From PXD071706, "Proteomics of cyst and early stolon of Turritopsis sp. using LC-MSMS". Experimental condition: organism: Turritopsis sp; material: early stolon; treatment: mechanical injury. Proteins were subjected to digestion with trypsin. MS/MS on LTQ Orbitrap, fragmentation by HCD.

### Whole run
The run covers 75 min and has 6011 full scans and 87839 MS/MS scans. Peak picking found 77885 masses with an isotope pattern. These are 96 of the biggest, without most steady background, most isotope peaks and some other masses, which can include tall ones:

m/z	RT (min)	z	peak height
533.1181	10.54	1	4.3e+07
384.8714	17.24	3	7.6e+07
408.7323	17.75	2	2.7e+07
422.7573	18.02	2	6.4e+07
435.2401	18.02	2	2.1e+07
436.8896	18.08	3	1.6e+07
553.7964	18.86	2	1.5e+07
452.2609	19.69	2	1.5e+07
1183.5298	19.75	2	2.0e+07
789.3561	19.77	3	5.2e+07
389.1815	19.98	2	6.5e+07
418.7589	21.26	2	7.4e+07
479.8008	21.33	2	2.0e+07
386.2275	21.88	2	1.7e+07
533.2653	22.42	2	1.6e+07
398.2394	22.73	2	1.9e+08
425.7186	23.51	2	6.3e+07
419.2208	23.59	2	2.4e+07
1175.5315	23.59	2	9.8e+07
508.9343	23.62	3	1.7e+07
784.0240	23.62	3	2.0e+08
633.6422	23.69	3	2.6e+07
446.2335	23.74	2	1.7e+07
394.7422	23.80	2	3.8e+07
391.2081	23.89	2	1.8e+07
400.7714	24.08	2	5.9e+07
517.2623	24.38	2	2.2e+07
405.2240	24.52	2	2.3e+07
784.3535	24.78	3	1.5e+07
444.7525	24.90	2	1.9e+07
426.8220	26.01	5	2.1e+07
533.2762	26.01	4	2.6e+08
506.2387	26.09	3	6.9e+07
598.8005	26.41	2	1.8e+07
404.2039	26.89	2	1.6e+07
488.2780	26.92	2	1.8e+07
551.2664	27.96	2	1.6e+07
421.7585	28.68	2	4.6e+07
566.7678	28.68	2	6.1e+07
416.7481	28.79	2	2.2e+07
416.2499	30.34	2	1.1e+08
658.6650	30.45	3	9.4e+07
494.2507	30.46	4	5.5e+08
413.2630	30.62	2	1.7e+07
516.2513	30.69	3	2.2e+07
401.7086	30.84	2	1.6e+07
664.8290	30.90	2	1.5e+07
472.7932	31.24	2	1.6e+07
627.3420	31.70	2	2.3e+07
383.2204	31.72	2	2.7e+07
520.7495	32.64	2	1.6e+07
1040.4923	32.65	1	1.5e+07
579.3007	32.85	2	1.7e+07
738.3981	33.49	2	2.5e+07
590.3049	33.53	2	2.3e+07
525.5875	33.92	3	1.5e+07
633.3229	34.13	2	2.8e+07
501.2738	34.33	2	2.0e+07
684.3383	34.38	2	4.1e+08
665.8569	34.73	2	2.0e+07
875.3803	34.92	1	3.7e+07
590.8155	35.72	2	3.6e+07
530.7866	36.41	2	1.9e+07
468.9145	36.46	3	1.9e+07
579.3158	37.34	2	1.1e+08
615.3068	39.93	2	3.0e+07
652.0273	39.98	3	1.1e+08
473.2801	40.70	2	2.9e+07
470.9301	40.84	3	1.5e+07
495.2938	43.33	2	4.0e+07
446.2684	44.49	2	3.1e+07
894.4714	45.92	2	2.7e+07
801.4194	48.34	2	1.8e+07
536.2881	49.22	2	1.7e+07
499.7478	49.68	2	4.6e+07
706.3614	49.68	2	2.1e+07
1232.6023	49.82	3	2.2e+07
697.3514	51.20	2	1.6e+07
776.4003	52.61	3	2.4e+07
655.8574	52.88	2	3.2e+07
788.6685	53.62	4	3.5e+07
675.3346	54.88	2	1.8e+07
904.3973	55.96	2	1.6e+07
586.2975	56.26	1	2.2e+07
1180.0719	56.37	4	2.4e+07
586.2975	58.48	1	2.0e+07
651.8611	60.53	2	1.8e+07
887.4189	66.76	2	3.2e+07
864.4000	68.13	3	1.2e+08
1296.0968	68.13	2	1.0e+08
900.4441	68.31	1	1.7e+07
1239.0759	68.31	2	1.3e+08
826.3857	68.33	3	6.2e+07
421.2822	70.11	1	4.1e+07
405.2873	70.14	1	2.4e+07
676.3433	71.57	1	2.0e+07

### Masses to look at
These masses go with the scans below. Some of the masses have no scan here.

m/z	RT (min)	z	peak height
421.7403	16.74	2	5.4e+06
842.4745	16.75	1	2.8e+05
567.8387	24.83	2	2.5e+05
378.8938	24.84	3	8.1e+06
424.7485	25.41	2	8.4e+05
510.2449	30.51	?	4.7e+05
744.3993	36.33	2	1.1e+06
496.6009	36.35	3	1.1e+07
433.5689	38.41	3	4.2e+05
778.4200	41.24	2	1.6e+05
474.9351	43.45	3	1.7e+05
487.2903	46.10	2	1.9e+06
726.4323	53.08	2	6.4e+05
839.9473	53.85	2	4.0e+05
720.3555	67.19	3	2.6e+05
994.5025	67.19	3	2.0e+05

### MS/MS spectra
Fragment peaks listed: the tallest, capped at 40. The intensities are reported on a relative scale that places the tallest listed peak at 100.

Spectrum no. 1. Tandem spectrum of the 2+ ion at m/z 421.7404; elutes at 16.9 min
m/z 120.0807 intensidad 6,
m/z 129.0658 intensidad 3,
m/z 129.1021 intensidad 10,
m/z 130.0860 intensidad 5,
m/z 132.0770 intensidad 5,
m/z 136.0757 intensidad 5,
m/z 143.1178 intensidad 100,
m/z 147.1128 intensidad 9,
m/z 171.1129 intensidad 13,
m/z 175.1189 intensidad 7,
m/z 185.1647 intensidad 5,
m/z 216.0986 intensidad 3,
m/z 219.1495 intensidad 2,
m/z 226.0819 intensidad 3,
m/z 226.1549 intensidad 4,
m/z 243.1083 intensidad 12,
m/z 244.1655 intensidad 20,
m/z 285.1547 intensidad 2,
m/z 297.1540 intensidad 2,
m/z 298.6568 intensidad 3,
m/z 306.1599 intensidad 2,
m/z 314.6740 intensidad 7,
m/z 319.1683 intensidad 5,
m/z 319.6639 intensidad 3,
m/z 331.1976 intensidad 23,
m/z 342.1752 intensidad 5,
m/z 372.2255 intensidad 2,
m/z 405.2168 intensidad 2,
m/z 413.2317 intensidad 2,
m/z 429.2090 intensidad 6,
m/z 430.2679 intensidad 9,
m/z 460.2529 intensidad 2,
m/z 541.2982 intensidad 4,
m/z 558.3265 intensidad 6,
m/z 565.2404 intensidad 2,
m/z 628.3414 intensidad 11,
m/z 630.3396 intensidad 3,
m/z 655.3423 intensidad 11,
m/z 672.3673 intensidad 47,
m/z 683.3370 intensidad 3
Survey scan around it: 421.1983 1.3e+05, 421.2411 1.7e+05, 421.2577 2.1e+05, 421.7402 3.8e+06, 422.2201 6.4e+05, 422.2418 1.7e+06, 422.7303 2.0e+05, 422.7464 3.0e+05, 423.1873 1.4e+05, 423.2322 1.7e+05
What it could be:
* GINQVSPK (confidence 99%)
Assignments: a2 = 143.1178 | y6 = 672.3673 | y3 = 331.1976 | y2 = 244.1655 | b2 = 171.1129 | internal NQ = 243.1083 | y6-NH3 = 655.3423 | y1-H2O = 129.1021 | y1 = 147.1128 | y4 = 430.2679 | y5 = 558.3265 | internal NQVS = 429.2090 | internal NQV = 342.1752 | y1-NH3 = 130.0860 | y2-H2O = 226.1549 | y5-NH3 = 541.2982 | b3 = 285.1547

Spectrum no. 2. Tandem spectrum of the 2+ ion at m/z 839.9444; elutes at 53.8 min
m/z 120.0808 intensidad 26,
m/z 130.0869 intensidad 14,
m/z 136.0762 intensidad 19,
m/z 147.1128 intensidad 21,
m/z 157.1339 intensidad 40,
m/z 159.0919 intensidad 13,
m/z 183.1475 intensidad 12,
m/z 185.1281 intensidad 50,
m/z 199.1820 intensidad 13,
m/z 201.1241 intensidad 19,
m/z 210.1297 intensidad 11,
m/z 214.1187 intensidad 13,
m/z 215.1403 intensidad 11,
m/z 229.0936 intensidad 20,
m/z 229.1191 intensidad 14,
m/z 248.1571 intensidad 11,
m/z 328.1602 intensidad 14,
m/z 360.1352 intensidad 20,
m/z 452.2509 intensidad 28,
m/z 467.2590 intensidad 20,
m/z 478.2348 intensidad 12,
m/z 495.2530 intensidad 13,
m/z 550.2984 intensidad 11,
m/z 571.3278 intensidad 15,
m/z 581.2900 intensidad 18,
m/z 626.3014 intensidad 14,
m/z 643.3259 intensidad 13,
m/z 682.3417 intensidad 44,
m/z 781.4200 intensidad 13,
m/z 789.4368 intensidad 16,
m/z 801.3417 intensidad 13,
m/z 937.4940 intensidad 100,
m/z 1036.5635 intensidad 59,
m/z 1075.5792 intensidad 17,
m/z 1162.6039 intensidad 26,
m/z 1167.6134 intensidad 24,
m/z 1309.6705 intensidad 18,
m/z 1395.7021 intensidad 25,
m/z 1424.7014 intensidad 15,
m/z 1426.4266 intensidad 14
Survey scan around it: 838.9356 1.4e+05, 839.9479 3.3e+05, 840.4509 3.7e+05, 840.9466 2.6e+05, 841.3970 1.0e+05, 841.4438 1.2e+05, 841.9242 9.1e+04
What it could be:
* ALVNNMVVGVTEGFTK (confidence 98%)
Assignments: y9 = 937.4940 | y10 = 1036.5635 | b2 = 185.1281 | y6 = 682.3417 | a2 = 157.1339 | y4 = 452.2509 | immonium F = 120.0808 | y13 = 1395.7021 | y11 = 1167.6134 | y1 = 147.1128 | internal NN = 229.0936 | internal NNM = 360.1352 | internal VT = 201.1241 | y5 = 581.2900 | y1-NH3 = 130.0869 | internal VNN = 328.1602 | b6-NH3 = 626.3014 | internal VN = 214.1187 | y7 = 781.4200 | b6 = 643.3259 | b5-NH3 = 495.2530 | y2 = 248.1571

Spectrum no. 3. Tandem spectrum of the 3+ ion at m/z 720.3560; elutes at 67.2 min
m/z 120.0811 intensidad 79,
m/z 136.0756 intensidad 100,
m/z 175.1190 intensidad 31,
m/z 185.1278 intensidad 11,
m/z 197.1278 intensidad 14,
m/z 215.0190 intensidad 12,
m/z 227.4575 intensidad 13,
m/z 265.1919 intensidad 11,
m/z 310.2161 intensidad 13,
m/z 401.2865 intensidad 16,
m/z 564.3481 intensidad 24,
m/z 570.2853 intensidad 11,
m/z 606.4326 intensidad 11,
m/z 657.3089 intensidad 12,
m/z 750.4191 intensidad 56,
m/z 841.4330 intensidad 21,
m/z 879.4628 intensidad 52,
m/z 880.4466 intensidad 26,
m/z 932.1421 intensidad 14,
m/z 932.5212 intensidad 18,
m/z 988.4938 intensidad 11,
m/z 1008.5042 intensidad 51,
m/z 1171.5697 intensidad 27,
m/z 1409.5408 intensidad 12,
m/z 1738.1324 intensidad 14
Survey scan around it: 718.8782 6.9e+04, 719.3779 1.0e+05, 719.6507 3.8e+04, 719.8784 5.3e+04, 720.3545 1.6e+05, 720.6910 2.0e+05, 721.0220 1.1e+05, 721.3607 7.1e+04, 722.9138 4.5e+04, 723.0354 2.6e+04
What it could be:
* IADVLEEAFYEEGEYIIR (confidence 99%)
Assignments: immonium Y = 136.0756 | immonium F = 120.0811 | y6 = 750.4191 | y7 = 879.4628 | y8 = 1008.5042 | y1 = 175.1190 | y9 = 1171.5697 | y4 = 564.3481 | b8 = 841.4330 | y3 = 401.2865 | b9 = 988.4938 | b2 = 185.1278

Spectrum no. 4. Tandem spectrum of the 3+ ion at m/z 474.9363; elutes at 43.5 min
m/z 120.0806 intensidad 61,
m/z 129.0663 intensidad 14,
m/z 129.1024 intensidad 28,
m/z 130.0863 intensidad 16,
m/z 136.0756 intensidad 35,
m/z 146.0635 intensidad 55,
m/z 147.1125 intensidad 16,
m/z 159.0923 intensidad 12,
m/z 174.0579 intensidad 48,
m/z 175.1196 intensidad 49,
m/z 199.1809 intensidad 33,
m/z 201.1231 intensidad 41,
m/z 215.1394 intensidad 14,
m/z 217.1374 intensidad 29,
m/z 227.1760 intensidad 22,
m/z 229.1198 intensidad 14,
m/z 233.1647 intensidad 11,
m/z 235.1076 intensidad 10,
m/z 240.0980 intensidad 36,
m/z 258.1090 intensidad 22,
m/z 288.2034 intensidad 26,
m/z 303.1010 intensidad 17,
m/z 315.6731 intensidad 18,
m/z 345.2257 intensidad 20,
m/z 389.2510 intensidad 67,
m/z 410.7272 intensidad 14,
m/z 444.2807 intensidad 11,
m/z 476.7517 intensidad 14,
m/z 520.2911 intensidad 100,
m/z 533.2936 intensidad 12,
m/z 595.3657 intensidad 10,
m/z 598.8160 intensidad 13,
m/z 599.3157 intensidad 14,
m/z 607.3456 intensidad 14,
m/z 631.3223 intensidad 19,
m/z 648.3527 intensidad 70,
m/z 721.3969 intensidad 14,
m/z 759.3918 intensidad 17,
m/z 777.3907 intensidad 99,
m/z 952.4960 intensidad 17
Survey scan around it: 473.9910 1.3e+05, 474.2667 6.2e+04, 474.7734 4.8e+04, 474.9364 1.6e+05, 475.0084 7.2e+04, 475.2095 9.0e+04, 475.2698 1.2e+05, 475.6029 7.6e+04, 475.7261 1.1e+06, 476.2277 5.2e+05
What it could be:
* IIMLDQNHLLGR (confidence 99%)
Assignments: y1 = 175.1196 | a2 = 199.1809 | b2 = 227.1760 | y3 = 345.2257 | y8 = 952.4960 | y8 2+ = 476.7517 | y10 2+ isotope = 599.3157 | y7-NH3 2+ = 410.7272 | y10 2+ = 598.8160 | y9 2+ = 533.2936 | y5 = 595.3657

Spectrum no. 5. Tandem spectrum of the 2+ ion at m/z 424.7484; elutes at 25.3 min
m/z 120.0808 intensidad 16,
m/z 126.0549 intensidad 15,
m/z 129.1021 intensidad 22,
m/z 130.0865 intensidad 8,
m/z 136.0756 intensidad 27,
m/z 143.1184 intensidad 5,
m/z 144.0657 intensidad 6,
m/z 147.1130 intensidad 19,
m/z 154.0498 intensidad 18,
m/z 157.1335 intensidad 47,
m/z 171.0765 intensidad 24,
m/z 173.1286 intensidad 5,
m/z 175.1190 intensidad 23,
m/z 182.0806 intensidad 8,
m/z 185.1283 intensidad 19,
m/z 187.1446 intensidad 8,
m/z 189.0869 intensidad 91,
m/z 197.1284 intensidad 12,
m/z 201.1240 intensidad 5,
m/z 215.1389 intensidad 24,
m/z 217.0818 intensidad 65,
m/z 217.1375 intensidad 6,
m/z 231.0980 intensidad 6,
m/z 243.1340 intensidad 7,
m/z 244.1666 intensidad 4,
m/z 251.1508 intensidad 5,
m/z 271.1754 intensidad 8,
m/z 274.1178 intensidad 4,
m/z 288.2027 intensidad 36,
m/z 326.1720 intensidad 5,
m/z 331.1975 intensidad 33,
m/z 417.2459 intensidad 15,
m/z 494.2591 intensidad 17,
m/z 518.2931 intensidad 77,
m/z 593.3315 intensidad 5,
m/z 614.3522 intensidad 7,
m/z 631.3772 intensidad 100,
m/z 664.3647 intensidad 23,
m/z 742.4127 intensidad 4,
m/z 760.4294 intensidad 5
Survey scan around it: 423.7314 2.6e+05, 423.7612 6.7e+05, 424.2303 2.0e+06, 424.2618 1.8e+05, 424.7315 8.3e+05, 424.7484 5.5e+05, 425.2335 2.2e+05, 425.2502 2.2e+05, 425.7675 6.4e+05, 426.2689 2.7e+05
What it could be:
* ALAVYPSK (confidence 98%)
Assignments: b5 = 518.2931 | a2 = 157.1335 | y3 = 331.1975 | immonium Y = 136.0756 | y6 = 664.3647 | y1-H2O = 129.1021 | y1 = 147.1130 | b2 = 185.1283 | y4 = 494.2591 | y1-NH3 = 130.0865 | y5 = 593.3315 | y7-NH3 = 760.4294

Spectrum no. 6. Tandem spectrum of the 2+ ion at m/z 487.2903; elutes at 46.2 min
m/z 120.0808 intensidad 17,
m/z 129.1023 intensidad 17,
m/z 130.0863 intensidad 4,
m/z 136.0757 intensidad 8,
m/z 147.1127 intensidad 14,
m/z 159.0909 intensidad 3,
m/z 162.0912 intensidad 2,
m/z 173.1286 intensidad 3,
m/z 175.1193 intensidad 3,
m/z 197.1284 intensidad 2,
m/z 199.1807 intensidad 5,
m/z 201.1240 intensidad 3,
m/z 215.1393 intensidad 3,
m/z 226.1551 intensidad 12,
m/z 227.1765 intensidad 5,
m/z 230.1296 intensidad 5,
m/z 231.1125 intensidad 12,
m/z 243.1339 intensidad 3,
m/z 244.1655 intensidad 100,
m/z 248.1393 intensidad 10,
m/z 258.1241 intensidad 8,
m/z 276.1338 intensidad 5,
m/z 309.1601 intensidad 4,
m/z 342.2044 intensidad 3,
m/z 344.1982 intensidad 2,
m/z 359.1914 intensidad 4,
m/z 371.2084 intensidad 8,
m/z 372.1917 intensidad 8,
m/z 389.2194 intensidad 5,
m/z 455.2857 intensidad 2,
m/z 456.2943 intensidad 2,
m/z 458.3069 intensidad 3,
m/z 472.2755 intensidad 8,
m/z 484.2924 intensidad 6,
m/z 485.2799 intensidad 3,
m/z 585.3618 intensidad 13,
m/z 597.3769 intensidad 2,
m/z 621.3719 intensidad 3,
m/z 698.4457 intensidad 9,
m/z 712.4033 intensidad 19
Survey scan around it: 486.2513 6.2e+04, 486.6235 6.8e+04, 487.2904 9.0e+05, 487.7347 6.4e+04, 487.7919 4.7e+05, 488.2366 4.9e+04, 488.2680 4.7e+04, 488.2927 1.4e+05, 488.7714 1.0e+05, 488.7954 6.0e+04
What it could be:
* QFLLLDPK (confidence 99%)
Assignments: y2 = 244.1655 | b6-H2O = 712.4033 | y1-H2O = 129.1023 | immonium F = 120.0808 | y1 = 147.1127 | y5 = 585.3618 | y2-H2O = 226.1551 | a2 = 248.1393 | y6 = 698.4457 | b3-NH3 = 372.1917 | b2-H2O = 258.1241 | b3-H2O = 371.2084 | y4 = 472.2755 | b4-H2O = 484.2924 | b2 = 276.1338 | b3 = 389.2194 | internal LL = 227.1765 | internal LL-CO = 199.1807 | y1-NH3 = 130.0863 | y3 = 359.1914 | b4-NH3 = 485.2799 | internal LLD = 342.2044 | b5-H2O = 597.3769 | internal LLLD = 455.2857

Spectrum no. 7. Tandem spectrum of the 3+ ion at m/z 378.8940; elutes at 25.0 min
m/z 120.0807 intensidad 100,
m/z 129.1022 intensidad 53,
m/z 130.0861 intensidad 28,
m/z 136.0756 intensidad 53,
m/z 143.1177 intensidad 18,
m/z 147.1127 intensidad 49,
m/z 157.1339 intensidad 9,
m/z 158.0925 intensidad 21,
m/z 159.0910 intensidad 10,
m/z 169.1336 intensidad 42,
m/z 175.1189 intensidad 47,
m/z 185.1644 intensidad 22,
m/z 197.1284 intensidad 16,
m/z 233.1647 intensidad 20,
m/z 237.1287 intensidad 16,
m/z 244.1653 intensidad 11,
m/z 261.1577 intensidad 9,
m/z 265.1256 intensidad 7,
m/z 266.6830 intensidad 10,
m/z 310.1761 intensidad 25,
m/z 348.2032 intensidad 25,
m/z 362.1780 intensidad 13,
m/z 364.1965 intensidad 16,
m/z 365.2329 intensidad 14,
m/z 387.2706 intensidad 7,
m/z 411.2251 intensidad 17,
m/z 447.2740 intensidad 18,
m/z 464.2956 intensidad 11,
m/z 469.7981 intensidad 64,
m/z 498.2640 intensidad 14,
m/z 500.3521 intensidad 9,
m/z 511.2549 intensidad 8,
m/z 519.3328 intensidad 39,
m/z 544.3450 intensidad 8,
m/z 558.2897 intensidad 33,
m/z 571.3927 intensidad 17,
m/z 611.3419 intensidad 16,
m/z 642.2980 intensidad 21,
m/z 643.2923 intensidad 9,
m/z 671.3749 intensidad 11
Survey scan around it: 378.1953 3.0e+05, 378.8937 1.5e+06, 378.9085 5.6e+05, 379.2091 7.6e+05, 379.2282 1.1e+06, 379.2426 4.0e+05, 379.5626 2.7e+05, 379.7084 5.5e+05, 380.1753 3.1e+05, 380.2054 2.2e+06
What it could be:
* KVHVIFTYK (confidence 99%)
Assignments: immonium F = 120.0807 | immonium Y = 136.0756 | y1-H2O = 129.1022 | y1 = 147.1127 | y4 = 558.2897 | y1-NH3 = 130.0861 | y2 = 310.1761 | b3-NH3 = 348.2032 | internal IF-CO = 233.1647 | b4-NH3 = 447.2740 | y3 = 411.2251 | b3 = 365.2329 | y5 = 671.3749 | b4 = 464.2956 | internal IF = 261.1577

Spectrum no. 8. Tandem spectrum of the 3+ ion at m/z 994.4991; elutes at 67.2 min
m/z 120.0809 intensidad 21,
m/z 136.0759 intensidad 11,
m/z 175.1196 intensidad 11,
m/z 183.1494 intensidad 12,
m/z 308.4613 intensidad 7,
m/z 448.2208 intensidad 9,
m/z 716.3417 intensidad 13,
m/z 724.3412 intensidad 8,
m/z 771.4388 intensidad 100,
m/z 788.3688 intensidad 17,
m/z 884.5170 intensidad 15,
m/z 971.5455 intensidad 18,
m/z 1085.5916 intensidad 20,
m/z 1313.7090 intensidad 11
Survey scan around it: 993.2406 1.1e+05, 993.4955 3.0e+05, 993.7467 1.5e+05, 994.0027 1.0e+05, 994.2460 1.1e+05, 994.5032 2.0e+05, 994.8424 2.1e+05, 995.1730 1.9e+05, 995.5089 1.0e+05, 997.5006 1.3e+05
What it could be:
* VANYAFAQNLNDTFVDLNSIPLSAVER (confidence 90%)
Assignments: y7 = 771.4388 | immonium F = 120.0809 | y10 = 1085.5916 | y9 = 971.5455 | y8 = 884.5170 | immonium Y = 136.0759 | y1 = 175.1196 | y12 = 1313.7090 | b4 = 448.2208

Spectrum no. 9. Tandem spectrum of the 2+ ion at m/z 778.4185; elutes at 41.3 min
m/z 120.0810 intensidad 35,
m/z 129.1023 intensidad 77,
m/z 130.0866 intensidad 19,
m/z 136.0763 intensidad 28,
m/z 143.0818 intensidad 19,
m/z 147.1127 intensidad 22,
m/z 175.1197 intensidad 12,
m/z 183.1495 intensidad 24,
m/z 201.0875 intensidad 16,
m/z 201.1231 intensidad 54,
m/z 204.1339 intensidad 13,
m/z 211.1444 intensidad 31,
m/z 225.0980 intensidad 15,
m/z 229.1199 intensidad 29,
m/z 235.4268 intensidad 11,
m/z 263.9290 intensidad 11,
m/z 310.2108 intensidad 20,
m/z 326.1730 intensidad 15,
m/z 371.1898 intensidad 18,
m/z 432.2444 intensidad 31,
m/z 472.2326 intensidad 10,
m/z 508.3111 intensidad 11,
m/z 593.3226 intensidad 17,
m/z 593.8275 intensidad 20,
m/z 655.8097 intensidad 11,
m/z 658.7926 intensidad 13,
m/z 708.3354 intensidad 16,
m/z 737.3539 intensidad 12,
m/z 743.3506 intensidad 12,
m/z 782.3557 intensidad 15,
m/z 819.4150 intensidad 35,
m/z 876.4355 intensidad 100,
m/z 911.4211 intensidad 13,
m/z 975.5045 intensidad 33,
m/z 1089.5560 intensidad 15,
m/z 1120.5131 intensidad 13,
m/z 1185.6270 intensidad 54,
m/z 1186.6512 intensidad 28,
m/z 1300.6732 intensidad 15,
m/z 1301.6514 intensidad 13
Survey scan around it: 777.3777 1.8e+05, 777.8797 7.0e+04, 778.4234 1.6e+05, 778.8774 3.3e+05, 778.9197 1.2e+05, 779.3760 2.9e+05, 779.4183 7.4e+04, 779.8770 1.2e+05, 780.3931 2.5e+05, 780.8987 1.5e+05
What it could be:
* AAIDPLVGPQAYQGR (confidence 98%)
Assignments: y8 = 876.4355 | y7 = 819.4150 | y9 = 975.5045 | immonium Y = 136.0763 | y11 2+ isotope = 593.8275 | b2 = 143.0818 | b4 = 371.1898 | y11 2+ = 593.3226 | internal IDP = 326.1730 | y12 = 1300.6732 | y1 = 175.1197

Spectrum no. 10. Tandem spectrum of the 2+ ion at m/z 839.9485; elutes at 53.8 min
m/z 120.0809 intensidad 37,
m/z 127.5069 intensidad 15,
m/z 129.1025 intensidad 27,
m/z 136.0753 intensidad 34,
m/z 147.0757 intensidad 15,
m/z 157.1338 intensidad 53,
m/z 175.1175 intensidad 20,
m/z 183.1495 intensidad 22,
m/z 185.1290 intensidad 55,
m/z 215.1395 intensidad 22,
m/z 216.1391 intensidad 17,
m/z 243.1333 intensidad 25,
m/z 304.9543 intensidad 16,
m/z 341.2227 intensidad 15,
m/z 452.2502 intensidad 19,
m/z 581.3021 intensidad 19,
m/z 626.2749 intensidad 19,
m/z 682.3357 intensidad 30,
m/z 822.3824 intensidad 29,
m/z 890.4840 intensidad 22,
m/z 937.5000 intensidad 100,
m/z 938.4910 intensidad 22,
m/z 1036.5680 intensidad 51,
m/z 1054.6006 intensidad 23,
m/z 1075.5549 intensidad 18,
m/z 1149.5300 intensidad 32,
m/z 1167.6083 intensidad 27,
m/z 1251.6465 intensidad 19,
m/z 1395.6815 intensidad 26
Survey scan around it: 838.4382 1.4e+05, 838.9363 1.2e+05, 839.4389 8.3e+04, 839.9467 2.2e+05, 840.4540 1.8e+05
The same precursor as scan 2 and at about the same time. Shared peaks include that scan's b2, y4, y6, y9, y10, y11 and y13.
What it could be:
* ALVNNMVVGVTEGFTK (confidence 99%)
Assignments: y9 = 937.5000 | b2 = 185.1290 | a2 = 157.1338 | y10 = 1036.5680 | immonium F = 120.0809 | y6 = 682.3357 | y11 = 1167.6083 | y1-H2O = 129.1025 | y13 = 1395.6815 | y4 = 452.2502

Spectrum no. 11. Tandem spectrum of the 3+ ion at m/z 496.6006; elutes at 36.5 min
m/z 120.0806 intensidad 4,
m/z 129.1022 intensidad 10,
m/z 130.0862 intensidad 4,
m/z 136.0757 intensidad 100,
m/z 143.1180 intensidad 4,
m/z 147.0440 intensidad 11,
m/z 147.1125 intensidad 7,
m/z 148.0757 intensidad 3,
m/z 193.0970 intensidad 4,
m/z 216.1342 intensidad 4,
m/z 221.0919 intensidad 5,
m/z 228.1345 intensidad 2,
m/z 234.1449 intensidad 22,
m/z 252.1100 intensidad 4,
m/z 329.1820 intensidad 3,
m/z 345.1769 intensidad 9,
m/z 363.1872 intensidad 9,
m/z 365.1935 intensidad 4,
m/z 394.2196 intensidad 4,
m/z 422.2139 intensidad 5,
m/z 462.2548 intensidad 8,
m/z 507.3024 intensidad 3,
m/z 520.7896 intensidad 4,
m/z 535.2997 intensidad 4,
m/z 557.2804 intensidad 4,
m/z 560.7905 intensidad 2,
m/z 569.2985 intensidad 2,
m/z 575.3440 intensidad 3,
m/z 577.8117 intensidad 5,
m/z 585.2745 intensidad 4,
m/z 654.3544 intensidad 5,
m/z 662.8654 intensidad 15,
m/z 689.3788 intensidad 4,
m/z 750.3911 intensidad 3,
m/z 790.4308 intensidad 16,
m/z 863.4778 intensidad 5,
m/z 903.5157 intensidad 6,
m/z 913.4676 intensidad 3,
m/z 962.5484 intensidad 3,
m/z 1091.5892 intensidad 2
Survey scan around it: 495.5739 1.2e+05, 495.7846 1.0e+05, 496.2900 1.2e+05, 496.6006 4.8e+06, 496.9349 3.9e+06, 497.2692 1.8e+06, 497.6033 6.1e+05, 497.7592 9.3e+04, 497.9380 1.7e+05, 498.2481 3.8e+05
What it could be:
* YGINHITNLVESK (confidence 99%)
Assignments: immonium Y = 136.0757 | y2 = 234.1449 | y7 = 790.4308 | y12 2+ = 662.8654 | y1-H2O = 129.1022 | y3 = 363.1872 | y3-H2O = 345.1769 | y4 = 462.2548 | y1 = 147.1125 | y8 = 903.5157 | y10 2+ = 577.8117 | b2 = 221.0919 | y12-NH3 2+ = 654.3544 | internal GINH = 422.2139 | internal NH = 252.1100 | y9 2+ = 520.7896 | b5 = 585.2745 | internal INH = 365.1935 | a2 = 193.0970 | y2-H2O = 216.1342 | y1-NH3 = 130.0862 | y6 = 689.3788 | a5 = 557.2804 | y5 = 575.3440 | internal ITN = 329.1820 | y10-NH3 2+ = 569.2985 | internal IN = 228.1345

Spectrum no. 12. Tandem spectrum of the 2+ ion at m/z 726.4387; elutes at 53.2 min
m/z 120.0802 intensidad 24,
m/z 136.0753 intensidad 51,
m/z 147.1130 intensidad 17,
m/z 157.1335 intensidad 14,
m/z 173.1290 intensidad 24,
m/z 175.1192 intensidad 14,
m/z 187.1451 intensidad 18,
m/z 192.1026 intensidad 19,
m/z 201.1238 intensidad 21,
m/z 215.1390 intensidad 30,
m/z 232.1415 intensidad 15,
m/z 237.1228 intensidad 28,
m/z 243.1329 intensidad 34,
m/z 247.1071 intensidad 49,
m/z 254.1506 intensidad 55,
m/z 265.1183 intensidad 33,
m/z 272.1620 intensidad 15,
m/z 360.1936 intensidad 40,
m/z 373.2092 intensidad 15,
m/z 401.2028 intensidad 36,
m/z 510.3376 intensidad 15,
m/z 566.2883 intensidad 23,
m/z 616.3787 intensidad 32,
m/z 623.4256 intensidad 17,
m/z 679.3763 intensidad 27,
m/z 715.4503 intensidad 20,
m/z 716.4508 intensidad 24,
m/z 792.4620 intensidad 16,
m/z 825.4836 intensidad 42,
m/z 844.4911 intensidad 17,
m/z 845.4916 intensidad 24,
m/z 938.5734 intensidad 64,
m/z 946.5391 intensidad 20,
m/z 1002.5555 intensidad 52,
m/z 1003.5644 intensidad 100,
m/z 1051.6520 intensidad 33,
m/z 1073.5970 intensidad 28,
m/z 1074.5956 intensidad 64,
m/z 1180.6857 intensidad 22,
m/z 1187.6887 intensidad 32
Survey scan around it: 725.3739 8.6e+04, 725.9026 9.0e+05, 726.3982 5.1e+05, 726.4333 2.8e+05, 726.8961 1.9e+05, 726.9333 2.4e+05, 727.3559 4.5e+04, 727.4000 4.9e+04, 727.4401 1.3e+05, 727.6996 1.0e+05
What it could be:
* GTIEILSDIHLIK (confidence 90%)
Assignments: y8 = 938.5734 | b3-H2O = 254.1506 | y7 = 825.4836 | b4 = 401.2028 | y9 = 1051.6520 | y10 = 1180.6857 | y1 = 147.1130 | y5 = 623.4256 | b3 = 272.1620 | a4 = 373.2092 | y4 = 510.3376
Likely also present: YTLAGTEVSALLGR/2 at m/z 725.90, with y1 = 175.1192 | y2 = 232.1415 | b2 = 265.1183 | y6 = 616.3787 | y7 = 715.4503 | y8 = 844.4911 | y10 = 1002.5555 | y11 = 1073.5970

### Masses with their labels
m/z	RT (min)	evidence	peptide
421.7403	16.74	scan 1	GINQVSPK
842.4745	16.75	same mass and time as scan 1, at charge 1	GINQVSPK
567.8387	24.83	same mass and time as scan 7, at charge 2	KVHVIFTYK
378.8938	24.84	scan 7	KVHVIFTYK
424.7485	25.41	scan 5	ALAVYPSK
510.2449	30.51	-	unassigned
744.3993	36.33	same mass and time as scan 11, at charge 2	YGINHITNLVESK
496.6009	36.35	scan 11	YGINHITNLVESK
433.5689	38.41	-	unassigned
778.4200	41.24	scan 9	AAIDPLVGPQAYQGR
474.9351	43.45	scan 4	IIMLDQNHLLGR
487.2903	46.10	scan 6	QFLLLDPK
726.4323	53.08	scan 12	GTIEILSDIHLIK
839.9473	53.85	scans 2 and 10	ALVNNMVVGVTEGFTK
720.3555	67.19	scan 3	IADVLEEAFYEEGEYIIR
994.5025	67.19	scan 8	VANYAFAQNLNDTFVDLNSIPLSAVER